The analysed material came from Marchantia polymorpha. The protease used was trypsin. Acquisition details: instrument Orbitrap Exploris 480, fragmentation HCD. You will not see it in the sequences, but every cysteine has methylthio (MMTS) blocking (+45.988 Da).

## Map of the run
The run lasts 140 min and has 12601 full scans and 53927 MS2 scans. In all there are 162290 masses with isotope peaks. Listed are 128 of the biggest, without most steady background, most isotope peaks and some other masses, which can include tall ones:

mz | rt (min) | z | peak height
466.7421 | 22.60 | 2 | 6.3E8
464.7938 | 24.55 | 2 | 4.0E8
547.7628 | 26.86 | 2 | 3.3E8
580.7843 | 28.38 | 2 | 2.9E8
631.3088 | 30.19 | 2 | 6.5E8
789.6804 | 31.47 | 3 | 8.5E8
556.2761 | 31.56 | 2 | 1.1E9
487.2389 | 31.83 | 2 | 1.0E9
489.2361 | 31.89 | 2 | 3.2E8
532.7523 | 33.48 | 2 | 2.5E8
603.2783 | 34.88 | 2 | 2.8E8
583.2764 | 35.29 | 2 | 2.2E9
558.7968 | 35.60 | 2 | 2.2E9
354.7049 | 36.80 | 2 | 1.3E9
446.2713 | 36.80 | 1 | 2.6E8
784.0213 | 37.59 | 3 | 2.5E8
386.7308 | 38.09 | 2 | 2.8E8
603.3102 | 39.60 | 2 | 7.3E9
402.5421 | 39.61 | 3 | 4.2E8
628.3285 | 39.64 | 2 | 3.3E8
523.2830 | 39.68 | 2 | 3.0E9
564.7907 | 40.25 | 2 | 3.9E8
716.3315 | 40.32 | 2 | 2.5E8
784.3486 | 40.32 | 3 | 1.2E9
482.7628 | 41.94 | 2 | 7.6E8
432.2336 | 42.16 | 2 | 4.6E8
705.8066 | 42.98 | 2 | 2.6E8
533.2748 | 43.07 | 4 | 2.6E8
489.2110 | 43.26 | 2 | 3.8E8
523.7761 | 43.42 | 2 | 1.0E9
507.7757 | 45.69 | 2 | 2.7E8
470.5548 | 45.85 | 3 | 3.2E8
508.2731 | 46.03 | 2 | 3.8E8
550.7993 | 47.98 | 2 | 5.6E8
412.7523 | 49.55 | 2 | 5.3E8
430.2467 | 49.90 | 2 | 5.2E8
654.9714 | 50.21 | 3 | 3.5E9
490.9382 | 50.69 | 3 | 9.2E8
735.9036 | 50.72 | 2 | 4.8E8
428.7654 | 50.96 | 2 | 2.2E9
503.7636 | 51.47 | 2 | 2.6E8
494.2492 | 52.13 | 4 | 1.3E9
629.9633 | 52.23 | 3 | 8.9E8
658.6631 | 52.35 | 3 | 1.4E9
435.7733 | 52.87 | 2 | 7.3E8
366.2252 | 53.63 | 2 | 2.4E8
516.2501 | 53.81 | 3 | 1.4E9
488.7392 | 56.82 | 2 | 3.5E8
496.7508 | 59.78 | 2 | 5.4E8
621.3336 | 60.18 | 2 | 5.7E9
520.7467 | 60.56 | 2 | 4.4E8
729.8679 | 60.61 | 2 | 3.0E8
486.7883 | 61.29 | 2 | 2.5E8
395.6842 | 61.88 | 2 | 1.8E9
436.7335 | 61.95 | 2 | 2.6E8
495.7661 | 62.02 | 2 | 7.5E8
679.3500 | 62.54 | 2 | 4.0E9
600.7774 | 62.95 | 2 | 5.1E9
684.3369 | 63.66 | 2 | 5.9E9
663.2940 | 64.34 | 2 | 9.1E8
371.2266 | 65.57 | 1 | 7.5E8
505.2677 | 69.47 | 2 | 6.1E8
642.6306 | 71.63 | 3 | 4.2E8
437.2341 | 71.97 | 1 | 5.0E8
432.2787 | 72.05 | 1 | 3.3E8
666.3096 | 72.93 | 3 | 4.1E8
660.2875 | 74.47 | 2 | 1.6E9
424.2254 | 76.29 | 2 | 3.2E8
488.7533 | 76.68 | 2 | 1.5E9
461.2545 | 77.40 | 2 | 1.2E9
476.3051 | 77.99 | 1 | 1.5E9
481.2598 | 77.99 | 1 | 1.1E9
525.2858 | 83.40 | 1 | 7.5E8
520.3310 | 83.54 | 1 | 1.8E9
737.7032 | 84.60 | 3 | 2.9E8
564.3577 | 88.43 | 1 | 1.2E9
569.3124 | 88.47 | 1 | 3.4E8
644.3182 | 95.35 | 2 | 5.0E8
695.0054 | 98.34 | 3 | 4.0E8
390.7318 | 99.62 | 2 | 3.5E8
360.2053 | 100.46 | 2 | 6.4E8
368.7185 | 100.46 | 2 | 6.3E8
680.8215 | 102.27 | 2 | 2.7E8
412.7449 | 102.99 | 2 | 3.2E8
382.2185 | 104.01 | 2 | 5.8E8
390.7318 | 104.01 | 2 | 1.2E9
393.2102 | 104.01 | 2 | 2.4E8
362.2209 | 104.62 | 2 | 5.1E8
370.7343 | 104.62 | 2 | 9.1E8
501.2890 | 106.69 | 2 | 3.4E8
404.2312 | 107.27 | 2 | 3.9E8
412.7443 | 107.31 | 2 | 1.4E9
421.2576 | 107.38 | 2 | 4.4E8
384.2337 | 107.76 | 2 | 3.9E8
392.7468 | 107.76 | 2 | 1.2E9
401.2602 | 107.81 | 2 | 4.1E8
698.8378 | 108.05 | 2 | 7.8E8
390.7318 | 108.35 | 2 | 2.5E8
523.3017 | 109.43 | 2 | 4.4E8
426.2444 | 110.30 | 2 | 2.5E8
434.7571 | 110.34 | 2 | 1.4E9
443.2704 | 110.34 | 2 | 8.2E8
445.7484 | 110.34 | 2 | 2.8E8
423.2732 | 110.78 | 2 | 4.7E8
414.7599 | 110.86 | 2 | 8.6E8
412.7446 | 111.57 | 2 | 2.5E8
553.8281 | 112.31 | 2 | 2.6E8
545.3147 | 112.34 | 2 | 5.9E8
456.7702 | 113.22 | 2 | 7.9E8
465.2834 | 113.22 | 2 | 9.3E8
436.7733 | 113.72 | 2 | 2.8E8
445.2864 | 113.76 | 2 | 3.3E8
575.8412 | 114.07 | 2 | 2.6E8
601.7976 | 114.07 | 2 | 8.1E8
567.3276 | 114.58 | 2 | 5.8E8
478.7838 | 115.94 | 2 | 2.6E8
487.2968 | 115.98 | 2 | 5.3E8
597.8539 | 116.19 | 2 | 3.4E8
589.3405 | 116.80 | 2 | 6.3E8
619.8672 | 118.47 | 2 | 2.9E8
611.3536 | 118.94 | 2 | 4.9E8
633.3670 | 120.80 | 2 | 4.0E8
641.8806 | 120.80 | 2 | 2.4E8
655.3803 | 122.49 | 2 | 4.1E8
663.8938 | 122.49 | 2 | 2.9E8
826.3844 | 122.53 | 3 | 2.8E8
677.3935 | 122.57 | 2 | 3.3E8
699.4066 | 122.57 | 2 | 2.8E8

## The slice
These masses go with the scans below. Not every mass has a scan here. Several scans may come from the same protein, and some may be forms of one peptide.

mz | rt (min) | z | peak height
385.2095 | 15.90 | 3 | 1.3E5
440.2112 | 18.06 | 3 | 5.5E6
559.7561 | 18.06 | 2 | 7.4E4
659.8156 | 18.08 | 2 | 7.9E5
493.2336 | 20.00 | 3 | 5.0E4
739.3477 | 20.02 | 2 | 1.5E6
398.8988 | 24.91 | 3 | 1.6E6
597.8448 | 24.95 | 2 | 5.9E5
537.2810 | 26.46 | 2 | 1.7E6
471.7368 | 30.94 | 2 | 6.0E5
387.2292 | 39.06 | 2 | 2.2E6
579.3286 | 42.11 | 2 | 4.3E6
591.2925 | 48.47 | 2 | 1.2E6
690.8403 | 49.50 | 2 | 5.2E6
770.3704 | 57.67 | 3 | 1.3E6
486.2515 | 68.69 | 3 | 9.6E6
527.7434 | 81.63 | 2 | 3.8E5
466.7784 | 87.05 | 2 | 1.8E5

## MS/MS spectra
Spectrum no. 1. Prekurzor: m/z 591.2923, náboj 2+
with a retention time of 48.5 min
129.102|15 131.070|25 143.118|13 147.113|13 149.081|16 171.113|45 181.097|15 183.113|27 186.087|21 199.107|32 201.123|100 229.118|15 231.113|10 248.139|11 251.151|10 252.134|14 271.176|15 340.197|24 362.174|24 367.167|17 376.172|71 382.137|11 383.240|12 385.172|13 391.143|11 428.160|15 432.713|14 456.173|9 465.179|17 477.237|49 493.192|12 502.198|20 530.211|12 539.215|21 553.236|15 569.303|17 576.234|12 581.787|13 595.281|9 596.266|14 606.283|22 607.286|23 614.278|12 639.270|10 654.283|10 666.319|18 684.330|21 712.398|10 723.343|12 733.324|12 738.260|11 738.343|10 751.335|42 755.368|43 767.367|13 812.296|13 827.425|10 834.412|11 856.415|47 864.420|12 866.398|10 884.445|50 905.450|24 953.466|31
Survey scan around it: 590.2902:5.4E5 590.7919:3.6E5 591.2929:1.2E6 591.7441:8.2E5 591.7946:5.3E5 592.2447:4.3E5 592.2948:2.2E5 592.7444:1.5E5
Possible identities:
1. EVPTADGATHIA (0.99)
Fragment matches:
201.123,a_2
229.118,b_2
340.197,y_3
385.172,internal PTAD
477.237,y_10^2
569.303,y_6
666.319,y_7-H2O
684.330,y_7
755.368,y_8
856.415,y_9
953.466,y_10

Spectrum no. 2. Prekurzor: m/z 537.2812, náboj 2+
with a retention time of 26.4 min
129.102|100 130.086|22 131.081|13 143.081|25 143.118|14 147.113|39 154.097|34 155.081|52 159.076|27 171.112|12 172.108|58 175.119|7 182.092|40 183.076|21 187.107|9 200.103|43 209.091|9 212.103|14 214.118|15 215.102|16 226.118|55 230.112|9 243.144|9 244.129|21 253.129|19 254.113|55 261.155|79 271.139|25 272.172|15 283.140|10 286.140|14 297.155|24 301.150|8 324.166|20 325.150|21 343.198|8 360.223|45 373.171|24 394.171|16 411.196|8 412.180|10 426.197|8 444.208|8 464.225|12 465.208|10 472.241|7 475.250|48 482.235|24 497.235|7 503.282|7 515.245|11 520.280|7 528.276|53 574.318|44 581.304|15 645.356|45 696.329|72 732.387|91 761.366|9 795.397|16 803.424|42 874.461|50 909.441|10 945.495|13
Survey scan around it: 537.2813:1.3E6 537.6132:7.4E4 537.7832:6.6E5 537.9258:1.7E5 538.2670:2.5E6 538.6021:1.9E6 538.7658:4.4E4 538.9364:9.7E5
Possible identities:
1. QAAASAVDVNK (0.99)
Fragment matches:
129.102,y_1-H2O
130.086,y_1-NH3
131.081,internal AS-CO
143.081,internal AA
143.118,internal AV-CO
147.113,y_1
159.076,internal AS
171.112,internal AV
172.108,a_2
182.092,b_2-H2O
183.076,b_2-NH3
187.107,internal VD-CO
200.103,b_2
212.103,internal AAS-H2O
214.118,internal VN
215.102,internal VD
230.112,internal AAS
243.144,a_3
244.129,y_2-NH3
253.129,b_3-H2O
254.113,b_3-NH3
261.155,y_2
271.139,b_3
286.140,internal AVD
301.150,internal AAAS
324.166,b_4-H2O
325.150,b_4-NH3
343.198,y_3-NH3
360.223,y_3
373.171,internal SAVD
411.196,b_5-H2O
412.180,b_5-NH3
475.250,y_4
482.235,b_6-H2O
528.276,prec-H2O^2
574.318,y_5
581.304,b_7-H2O
645.356,y_6
696.329,b_8-H2O
732.387,y_7
795.397,b_9-H2O
803.424,y_8
874.461,y_9
909.441,b_10-H2O
945.495,y_10

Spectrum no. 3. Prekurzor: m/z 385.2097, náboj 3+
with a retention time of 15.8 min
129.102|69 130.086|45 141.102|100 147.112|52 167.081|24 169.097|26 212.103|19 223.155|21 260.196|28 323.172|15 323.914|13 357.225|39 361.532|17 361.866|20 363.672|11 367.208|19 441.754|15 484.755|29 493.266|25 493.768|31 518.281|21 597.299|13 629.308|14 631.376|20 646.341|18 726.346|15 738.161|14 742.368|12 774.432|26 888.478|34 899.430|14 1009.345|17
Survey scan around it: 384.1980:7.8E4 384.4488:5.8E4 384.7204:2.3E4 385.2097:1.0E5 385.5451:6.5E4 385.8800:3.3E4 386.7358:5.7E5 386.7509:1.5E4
Possible identities:
1. APPNKQEELK (0.98)
Fragment matches:
129.102,y_1-H2O
130.086,y_1-NH3
141.102,a_2
147.112,y_1
169.097,b_2
212.103,internal PN
260.196,y_2
361.532,y_9^3
361.866,y_9^3 iso1
484.755,y_8-NH3^2
493.266,y_8^2
493.768,y_8^2 iso1
518.281,y_4
597.299,internal PNKQE
629.308,y_5-NH3
646.341,y_5
774.432,y_6
888.478,y_7

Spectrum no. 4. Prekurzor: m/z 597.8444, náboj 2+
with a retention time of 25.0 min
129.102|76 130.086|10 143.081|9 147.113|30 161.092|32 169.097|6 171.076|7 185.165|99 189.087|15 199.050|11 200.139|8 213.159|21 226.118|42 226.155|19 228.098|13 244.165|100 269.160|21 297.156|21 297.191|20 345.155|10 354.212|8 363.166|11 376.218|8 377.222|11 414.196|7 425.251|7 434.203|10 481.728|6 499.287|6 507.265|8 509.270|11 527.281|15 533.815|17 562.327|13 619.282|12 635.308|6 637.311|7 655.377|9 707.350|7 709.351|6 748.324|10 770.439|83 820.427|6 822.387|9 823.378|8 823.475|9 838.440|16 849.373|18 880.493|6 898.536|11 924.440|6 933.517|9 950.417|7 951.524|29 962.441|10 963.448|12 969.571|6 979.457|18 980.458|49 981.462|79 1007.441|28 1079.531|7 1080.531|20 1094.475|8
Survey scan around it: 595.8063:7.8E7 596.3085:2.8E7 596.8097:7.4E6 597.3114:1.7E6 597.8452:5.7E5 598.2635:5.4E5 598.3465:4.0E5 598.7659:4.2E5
Possible identities:
1. AGPAKPQSTLPK (0.99)
Fragment matches:
129.102,y_1-H2O
130.086,y_1-NH3
147.113,y_1
226.118,b_3
226.155,y_2-H2O
244.165,y_2
269.160,a_4
297.156,b_4
297.191,internal PAK
354.212,internal KPQ
414.196,internal PQST
425.251,b_5
527.281,internal PQSTL
533.815,y_10^2
562.327,y_11^2
655.377,y_6-H2O
770.439,y_7
820.427,b_9-H2O
838.440,b_9
898.536,y_8
933.517,b_10-H2O
951.524,b_10
969.571,y_9

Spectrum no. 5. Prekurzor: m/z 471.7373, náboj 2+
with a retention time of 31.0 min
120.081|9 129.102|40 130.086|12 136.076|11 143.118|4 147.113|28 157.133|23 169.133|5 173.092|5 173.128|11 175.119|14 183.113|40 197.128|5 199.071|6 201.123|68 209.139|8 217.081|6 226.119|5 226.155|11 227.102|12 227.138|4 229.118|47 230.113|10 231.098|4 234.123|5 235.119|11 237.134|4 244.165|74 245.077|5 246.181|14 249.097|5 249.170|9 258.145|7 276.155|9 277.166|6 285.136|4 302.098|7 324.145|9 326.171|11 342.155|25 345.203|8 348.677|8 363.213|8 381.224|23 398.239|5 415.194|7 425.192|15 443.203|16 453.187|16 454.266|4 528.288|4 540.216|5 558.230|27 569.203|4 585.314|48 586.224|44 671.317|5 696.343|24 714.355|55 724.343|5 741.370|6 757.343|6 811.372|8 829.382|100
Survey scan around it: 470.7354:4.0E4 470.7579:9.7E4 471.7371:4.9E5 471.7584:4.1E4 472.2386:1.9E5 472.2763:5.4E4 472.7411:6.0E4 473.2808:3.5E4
Possible identities:
1. LDEGFHPK (0.99)
Fragment matches:
120.081,immonium F
129.102,y_1-H2O
130.086,y_1-NH3
147.113,y_1
201.123,a_2
217.081,internal DE-CO
226.155,y_2-H2O
227.138,y_2-NH3
229.118,b_2
235.119,internal HP
244.165,y_2
245.077,internal DE
285.136,internal FH
302.098,internal DEG
342.155,internal GFH
348.677,y_6-H2O^2
363.213,y_3-H2O
381.224,y_3
415.194,y_7^2
528.288,y_4
585.314,y_5
696.343,y_6-H2O
714.355,y_6
811.372,y_7-H2O
829.382,y_7

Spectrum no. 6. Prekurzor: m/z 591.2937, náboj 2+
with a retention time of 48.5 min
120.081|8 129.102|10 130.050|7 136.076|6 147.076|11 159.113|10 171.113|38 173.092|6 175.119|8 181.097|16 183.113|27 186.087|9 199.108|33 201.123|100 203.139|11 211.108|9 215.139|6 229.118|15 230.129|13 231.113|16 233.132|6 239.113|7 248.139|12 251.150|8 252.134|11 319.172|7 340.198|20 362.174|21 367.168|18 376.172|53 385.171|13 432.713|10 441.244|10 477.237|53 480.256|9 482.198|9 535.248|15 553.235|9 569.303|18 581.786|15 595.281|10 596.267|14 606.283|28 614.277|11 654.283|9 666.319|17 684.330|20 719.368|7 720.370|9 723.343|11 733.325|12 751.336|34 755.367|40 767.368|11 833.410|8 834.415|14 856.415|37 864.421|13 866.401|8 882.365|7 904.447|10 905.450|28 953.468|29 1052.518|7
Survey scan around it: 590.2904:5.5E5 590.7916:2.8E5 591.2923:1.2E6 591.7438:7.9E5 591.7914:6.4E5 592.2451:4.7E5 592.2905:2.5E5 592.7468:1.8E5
The same precursor as scan 1 and at about the same time. Recurring here: scan 1's b_2, y_3, y_6, y_7, y_8, y_9, y_10 and y_10^2.
Possible identities:
1. EVPTADGATHIA (0.99)
Fragment matches:
201.123,a_2
203.139,y_2
211.108,b_2-H2O
229.118,b_2
340.198,y_3
385.171,internal PTAD
441.244,y_4
477.237,y_10^2
569.303,y_6
666.319,y_7-H2O
684.330,y_7
755.367,y_8
856.415,y_9
953.468,y_10

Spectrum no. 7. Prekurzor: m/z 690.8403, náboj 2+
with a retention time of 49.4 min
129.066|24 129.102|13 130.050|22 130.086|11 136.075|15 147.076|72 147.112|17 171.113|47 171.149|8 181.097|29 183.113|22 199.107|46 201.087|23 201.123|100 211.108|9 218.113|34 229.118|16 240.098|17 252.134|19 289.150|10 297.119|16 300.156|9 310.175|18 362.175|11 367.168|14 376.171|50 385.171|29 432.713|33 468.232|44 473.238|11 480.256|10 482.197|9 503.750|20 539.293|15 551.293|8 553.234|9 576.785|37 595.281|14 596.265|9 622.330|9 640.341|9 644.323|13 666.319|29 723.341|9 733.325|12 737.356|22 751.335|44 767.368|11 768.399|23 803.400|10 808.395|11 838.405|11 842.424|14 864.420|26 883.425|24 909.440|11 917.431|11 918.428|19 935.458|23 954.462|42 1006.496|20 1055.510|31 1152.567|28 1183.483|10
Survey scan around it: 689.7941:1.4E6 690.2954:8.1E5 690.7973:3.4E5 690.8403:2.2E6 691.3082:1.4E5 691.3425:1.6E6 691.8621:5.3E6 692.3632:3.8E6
Against scan 6, the neutral mass is about 199.09 Da heavier. Recurring here: scan 6's b_2. Moved by the same mass: that scan's y_3 to 539.293 (y_5 here), y_4 to 640.341 (y_6 here), y_6 to 768.399 (y_8 here), y_7 to 883.425 (y_9 here), y_8 to 954.462 (y_10 here).
Possible identities:
1. EVPTADGATHIAAQ (0.99)
Fragment matches:
129.066,y_1-H2O
130.050,y_1-NH3
147.076,y_1
201.087,y_2-NH3
201.123,a_2
211.108,b_2-H2O
218.113,y_2
229.118,b_2
289.150,y_3
385.171,internal PTAD
539.293,y_5
576.785,y_12^2
622.330,y_6-H2O
640.341,y_6
768.399,y_8
883.425,y_9
954.462,y_10
1055.510,y_11
1152.567,y_12

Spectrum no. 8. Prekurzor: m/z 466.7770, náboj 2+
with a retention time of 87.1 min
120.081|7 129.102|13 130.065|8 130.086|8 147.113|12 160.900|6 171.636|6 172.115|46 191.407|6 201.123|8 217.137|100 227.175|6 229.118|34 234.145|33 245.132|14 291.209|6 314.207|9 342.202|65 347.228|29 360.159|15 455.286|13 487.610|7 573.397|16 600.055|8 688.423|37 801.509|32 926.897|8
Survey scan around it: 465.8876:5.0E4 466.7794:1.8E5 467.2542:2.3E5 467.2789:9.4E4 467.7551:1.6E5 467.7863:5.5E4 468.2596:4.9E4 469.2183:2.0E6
Possible identities:
1. MLDLLISK (0.99)
Fragment matches:
129.102,y_1-H2O
130.086,y_1-NH3
147.113,y_1
201.123,internal IS
217.137,a_2
227.175,internal LL
229.118,internal LD
234.145,y_2
245.132,b_2
314.207,internal LIS
342.202,internal LDL
347.228,y_3
360.159,b_3
455.286,internal LDLL
573.397,y_5
688.423,y_6
801.509,y_7

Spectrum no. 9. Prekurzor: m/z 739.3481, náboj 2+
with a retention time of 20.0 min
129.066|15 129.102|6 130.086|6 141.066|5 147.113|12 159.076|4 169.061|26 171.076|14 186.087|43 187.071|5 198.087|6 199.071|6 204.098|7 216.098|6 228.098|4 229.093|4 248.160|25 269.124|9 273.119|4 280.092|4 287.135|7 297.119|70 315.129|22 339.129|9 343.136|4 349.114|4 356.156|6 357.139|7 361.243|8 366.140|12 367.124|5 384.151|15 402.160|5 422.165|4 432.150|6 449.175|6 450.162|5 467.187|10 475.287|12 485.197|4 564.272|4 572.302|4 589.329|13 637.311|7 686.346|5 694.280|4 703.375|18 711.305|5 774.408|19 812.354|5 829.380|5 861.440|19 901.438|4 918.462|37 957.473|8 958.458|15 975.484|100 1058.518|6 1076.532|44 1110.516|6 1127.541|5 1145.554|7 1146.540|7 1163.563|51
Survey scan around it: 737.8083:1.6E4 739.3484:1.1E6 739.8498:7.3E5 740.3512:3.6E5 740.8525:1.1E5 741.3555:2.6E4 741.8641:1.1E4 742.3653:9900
Possible identities:
1. EGQSTGGSANNNLTK (0.99)
Fragment matches:
129.102,y_1-H2O
130.086,y_1-NH3
147.113,y_1
159.076,a_2
169.061,b_2-H2O
186.087,internal GQ
187.071,b_2
198.087,internal QS-H2O
216.098,internal QS
229.093,internal NN
248.160,y_2
273.119,internal GQS
287.135,a_3
297.119,b_3-H2O
315.129,b_3
343.136,internal NNN
361.243,y_3
384.151,b_4-H2O
402.160,b_4
475.287,y_4
485.197,b_5-H2O
572.302,y_5-NH3
589.329,y_5
637.311,y_13-H2O^2
686.346,y_6-NH3
703.375,y_6
774.408,y_7
861.440,y_8
901.438,y_9-NH3
918.462,y_9
957.473,y_10-H2O
958.458,y_10-NH3
975.484,y_10
1058.518,y_11-H2O
1076.532,y_11
1145.554,y_12-H2O
1146.540,y_12-NH3
1163.563,y_12

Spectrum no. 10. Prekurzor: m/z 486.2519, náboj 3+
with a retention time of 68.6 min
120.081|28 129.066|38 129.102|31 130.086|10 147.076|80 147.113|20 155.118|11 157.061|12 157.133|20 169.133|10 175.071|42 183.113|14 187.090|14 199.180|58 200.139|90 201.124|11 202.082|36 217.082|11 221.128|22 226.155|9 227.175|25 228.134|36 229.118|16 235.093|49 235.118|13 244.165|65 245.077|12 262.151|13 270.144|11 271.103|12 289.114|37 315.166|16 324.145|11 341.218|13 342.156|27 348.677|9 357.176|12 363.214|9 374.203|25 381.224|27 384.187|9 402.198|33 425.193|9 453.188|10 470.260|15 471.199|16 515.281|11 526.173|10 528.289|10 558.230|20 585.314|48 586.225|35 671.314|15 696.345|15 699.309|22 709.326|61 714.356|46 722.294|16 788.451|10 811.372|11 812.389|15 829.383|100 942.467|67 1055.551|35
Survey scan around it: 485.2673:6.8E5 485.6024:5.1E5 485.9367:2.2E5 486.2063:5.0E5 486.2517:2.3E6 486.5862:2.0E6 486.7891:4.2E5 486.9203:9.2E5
Against scan 5, this peptide measures about 514.27 Da heavier. Recurring here: that scan's y_1, y_2, y_3, y_4, y_5, y_6 and y_7.
Possible identities:
1. SSNILLDEGFHPK (0.99)
Fragment matches:
120.081,immonium F
129.102,y_1-H2O
130.086,y_1-NH3
147.076,a_2
147.113,y_1
157.061,b_2-H2O
175.071,b_2
199.180,internal IL-CO
200.139,internal NI-CO
201.124,internal LD-CO
202.082,internal SN
217.082,internal DE-CO
226.155,y_2-H2O
227.175,internal IL
228.134,internal NI
229.118,internal LD
235.118,internal HP
244.165,y_2
245.077,internal DE
271.103,b_3-H2O
289.114,b_3
315.166,internal SNI
341.218,internal NIL
342.156,internal GFH
348.677,y_6-H2O^2
363.214,y_3-H2O
374.203,a_4
381.224,y_3
384.187,b_4-H2O
402.198,b_4
471.199,internal EGFH
515.281,b_5
528.289,y_4
585.314,y_5
696.345,y_6-H2O
714.356,y_6
811.372,y_7-H2O
829.383,y_7
942.467,y_8
1055.551,y_9

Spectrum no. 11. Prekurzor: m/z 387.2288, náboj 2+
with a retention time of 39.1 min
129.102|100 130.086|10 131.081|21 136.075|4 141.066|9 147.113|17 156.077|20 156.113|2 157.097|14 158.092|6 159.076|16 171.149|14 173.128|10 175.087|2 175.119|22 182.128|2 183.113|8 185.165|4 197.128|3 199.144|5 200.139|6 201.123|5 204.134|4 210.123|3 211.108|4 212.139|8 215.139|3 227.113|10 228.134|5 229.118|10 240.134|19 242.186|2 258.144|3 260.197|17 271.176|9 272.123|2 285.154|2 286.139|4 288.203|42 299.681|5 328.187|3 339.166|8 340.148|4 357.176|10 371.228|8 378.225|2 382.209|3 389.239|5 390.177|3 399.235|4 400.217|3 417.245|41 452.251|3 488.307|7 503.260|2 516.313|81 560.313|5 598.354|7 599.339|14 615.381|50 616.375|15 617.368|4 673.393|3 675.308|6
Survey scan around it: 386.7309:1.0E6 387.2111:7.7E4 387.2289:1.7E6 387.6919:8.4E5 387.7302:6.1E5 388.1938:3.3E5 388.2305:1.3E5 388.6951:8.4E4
Possible identities:
1. GTVVEIR (0.99)
Fragment matches:
131.081,a_2
141.066,b_2-H2O
158.092,y_1-NH3
159.076,b_2
171.149,internal VV-CO
173.128,internal TV-CO
175.119,y_1
183.113,internal TV-H2O
199.144,internal VV
201.123,internal TV
211.108,internal VE-H2O
229.118,internal VE
240.134,b_3-H2O
258.144,b_3
271.176,y_2-NH3
288.203,y_2
299.681,y_5-NH3^2
328.187,internal VVE
378.225,prec-H2O^2
399.235,y_3-H2O
400.217,y_3-NH3
417.245,y_3
516.313,y_4
598.354,y_5-NH3
599.339,b_6
615.381,y_5

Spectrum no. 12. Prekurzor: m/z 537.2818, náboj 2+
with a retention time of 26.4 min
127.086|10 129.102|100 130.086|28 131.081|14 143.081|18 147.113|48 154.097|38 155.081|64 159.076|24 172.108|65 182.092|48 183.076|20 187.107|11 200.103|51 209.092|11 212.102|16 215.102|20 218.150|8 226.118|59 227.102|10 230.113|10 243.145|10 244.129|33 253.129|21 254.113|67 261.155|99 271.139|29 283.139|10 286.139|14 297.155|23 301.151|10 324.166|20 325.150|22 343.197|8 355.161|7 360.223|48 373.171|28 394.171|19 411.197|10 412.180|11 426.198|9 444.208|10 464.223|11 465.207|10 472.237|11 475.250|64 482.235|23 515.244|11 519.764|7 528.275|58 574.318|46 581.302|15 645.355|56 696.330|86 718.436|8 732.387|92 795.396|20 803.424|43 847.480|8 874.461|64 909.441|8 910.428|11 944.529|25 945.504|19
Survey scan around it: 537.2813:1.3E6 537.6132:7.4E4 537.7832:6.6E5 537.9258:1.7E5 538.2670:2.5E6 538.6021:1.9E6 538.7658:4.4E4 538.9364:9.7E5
The same precursor as scan 2 and at about the same time. The peaks in common include scan 2's y_3, y_4, y_5, y_6, y_7, y_8, y_9 and y_10.
Possible identities:
1. QAAASAVDVNK (0.99)
Fragment matches:
129.102,y_1-H2O
130.086,y_1-NH3
131.081,internal AS-CO
143.081,internal AA
147.113,y_1
159.076,internal AS
172.108,a_2
182.092,b_2-H2O
183.076,b_2-NH3
187.107,internal VD-CO
200.103,b_2
212.102,internal AAS-H2O
215.102,internal VD
230.113,internal AAS
243.145,a_3
244.129,y_2-NH3
253.129,b_3-H2O
254.113,b_3-NH3
261.155,y_2
271.139,b_3
286.139,internal AVD
301.151,internal AAAS
324.166,b_4-H2O
325.150,b_4-NH3
343.197,y_3-NH3
360.223,y_3
373.171,internal SAVD
411.197,b_5-H2O
412.180,b_5-NH3
475.250,y_4
482.235,b_6-H2O
528.275,prec-H2O^2
574.318,y_5
581.302,b_7-H2O
645.355,y_6
696.330,b_8-H2O
732.387,y_7
795.396,b_9-H2O
803.424,y_8
874.461,y_9
909.441,b_10-H2O
910.428,b_10-NH3
945.504,y_10

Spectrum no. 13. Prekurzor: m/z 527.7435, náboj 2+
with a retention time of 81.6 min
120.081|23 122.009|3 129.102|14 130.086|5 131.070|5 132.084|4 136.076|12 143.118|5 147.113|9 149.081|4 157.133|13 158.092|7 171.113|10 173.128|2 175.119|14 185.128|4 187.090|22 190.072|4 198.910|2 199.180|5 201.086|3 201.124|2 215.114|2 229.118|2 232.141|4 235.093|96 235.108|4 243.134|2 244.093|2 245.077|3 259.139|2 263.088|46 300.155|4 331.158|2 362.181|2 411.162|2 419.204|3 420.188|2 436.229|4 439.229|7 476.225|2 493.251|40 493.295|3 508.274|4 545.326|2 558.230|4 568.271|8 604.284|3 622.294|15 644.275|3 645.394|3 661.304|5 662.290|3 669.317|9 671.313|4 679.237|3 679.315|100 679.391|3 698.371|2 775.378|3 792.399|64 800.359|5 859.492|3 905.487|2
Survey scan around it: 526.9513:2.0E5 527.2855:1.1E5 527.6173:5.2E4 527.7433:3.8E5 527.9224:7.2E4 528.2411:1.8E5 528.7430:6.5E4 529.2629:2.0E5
Possible identities:
1. CLLGEGGFGR (0.99)
Fragment matches:
120.081,immonium F
122.009,a_1
143.118,internal LG-CO
158.092,y_1-NH3
171.113,internal LG
175.119,y_1
215.114,y_2-NH3
232.141,y_2
235.093,a_2
244.093,internal GEG
245.077,b_2-H2O
263.088,b_2
300.155,internal LGE
331.158,y_7-H2O^2
362.181,y_3-NH3
419.204,y_4-NH3
436.229,y_4
476.225,y_5-NH3
493.251,y_5
604.284,y_6-H2O
622.294,y_6
661.304,y_7-H2O
662.290,y_7-NH3
679.315,y_7
775.378,y_8-NH3
792.399,y_8
905.487,y_9

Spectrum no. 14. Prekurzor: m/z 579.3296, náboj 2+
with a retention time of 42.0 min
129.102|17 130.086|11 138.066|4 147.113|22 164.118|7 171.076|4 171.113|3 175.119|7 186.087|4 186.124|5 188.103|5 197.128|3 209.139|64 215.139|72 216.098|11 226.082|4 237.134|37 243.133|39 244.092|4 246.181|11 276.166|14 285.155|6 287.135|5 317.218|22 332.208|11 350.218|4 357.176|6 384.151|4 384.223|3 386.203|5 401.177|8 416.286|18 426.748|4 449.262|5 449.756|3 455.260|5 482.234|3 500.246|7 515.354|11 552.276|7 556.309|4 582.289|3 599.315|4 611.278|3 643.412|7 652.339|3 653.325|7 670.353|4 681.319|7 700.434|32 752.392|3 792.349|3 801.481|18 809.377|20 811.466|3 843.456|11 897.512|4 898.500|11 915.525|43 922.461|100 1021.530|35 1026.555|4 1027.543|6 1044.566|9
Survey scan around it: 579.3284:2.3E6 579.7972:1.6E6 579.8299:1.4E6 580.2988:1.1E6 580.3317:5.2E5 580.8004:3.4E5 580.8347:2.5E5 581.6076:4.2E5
Possible identities:
1. LENTGQVVAVK (0.99)
Fragment matches:
129.102,y_1-H2O
130.086,y_1-NH3
147.113,y_1
171.113,internal VA
186.087,internal GQ
188.103,internal NT-CO
215.139,a_2
216.098,internal NT
226.082,internal EN-H2O
243.133,b_2
244.092,internal EN
246.181,y_2
285.155,internal GQV
287.135,internal TGQ
317.218,y_3
357.176,b_3
384.223,internal GQVV
386.203,internal TGQV
401.177,internal NTGQ
416.286,y_4
449.262,y_9-H2O^2
449.756,y_9-NH3^2
515.354,y_5
643.412,y_6
700.434,y_7
801.481,y_8
897.512,y_9-H2O
898.500,y_9-NH3
915.525,y_9
1026.555,y_10-H2O
1027.543,y_10-NH3
1044.566,y_10
Likely also present: HVIQEFETR (2+, m/z 579.80): y_1 175.119, b_2 237.134, y_2 276.166, b_3 350.218, y_4 552.276, y_5 681.319, y_6 809.377, y_7 922.461, y_8 1021.530

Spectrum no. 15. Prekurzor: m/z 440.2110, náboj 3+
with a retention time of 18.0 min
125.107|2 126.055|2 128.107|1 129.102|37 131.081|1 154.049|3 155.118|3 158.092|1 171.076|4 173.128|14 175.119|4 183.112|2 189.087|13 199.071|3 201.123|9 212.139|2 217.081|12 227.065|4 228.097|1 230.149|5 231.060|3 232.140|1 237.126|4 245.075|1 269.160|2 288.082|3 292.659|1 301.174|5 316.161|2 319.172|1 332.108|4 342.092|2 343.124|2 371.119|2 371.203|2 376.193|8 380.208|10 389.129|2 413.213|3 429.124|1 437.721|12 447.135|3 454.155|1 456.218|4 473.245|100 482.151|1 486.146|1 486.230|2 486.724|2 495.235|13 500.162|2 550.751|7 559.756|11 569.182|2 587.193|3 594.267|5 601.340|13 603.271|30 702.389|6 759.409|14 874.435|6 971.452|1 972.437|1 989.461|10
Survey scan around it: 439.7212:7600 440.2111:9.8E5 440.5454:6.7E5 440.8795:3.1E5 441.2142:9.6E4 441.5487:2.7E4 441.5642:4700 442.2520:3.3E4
Possible identities:
1. LSEDDGTKPGSGR (0.99)
Fragment matches:
158.092,y_1-NH3
173.128,a_2
175.119,y_1
183.112,b_2-H2O
189.087,internal SE-CO
199.071,internal SE-H2O
201.123,b_2
212.139,internal TK-H2O
217.081,internal SE
227.065,internal ED-H2O
230.149,internal TK
231.060,internal DD
232.140,y_2
237.126,y_5^2
245.075,internal ED
288.082,internal DDG
292.659,y_6-NH3^2
301.174,y_6^2
319.172,y_3
332.108,internal SED
371.203,y_8-H2O^2
376.193,y_4
380.208,y_8^2
389.129,internal DDGT
437.721,y_9^2
447.135,internal SEDD
456.218,y_5-NH3
473.245,y_5
486.230,y_10-H2O^2
486.724,y_10-NH3^2
495.235,y_10^2
550.751,y_11-H2O^2
559.756,y_11^2
594.267,y_12-H2O^2
601.340,y_6
603.271,y_12^2
702.389,y_7
759.409,y_8
874.435,y_9
971.452,y_10-H2O
972.437,y_10-NH3
989.461,y_10

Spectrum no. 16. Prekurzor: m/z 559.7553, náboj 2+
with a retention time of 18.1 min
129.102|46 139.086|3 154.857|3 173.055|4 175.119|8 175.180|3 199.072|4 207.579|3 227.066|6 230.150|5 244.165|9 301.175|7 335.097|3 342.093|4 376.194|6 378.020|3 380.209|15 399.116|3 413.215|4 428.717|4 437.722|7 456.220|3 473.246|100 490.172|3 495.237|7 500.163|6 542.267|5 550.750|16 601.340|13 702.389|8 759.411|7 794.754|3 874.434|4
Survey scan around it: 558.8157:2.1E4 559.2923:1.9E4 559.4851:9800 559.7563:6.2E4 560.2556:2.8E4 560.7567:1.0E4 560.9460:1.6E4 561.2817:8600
Relative to scan 15, the neutral mass is about 200.12 Da lighter. The two peak together, so the shorter may have broken off the longer in the ion source. Recurring here: that scan's y_6, y_6^2, y_7, y_8, y_8^2, y_9, y_9^2 and y_10^2.
Possible identities:
1. EDDGTKPGSGR (0.99)
Fragment matches:
173.055,internal DG
175.119,y_1
227.066,b_2-H2O
230.150,internal TK
301.175,y_6^2
342.093,b_3-H2O
376.194,y_4
380.209,y_8^2
399.116,b_4-H2O
428.717,y_9-H2O^2
437.722,y_9^2
456.220,y_5-NH3
473.246,y_5
495.237,y_10^2
500.163,b_5-H2O
550.750,prec-H2O^2
601.340,y_6
702.389,y_7
759.411,y_8
874.434,y_9

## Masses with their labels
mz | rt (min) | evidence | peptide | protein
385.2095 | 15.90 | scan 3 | APPNKQEELK | Transducin/WD40 repeat-like superfamily protein (A0AAF6BT99)
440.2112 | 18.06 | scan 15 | LSEDDGTKPGSGR | Transducin/WD40 repeat-like superfamily protein (A0AAF6BT99)
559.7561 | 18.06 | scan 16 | EDDGTKPGSGR | Transducin/WD40 repeat-like superfamily protein (A0AAF6BT99)
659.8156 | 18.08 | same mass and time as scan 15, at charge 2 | LSEDDGTKPGSGR | Transducin/WD40 repeat-like superfamily protein (A0AAF6BT99)
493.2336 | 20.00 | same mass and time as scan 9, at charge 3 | EGQSTGGSANNNLTK | non-specific serine/threonine protein kinase (A0AAF6B223)
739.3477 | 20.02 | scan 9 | EGQSTGGSANNNLTK | non-specific serine/threonine protein kinase (A0AAF6B223)
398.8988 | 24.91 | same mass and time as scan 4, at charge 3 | AGPAKPQSTLPK | Transducin/WD40 repeat-like superfamily protein (A0AAF6BT99)
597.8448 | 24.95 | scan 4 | AGPAKPQSTLPK | Transducin/WD40 repeat-like superfamily protein (A0AAF6BT99)
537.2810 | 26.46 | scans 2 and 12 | QAAASAVDVNK | Transducin/WD40 repeat-like superfamily protein (A0AAF6BT99)
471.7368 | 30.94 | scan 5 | LDEGFHPK | non-specific serine/threonine protein kinase (A0AAF6B223)
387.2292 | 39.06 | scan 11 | GTVVEIR | Transducin/WD40 repeat-like superfamily protein (A0AAF6BT99)
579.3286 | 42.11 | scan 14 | LENTGQVVAVK | non-specific serine/threonine protein kinase (A0AAF6B223)
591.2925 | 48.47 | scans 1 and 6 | EVPTADGATHIA | non-specific serine/threonine protein kinase (A0AAF6B223)
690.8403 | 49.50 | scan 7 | EVPTADGATHIAAQ | non-specific serine/threonine protein kinase (A0AAF6B223)
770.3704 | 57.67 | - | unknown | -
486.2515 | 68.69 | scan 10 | SSNILLDEGFHPK | non-specific serine/threonine protein kinase (A0AAF6B223)
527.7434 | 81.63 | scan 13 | CLLGEGGFGR | non-specific serine/threonine protein kinase (A0AAF6B223)
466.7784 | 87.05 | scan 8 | MLDLLISK | Transducin/WD40 repeat-like superfamily protein (A0AAF6BT99)

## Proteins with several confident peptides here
- Scans 1, 5, 6, 7, 9, 10, 13 and 14: 7 peptides of non-specific serine/threonine protein kinase (Mp_3g18020, A0AAF6B223). These scans cover residues 42-56, 74-87, 105-114, 120-130 and 231-243 of its 551 residues.
- Scans 2, 3, 4, 8, 11, 12, 15 and 16: 7 peptides of Transducin/WD40 repeat-like superfamily protein (Mp_6g18150, A0AAF6BT99). These scans cover residues 1171-1177, 1213-1225, 1281-1291, 1497-1508 and 1640-1657 of its 1736 residues.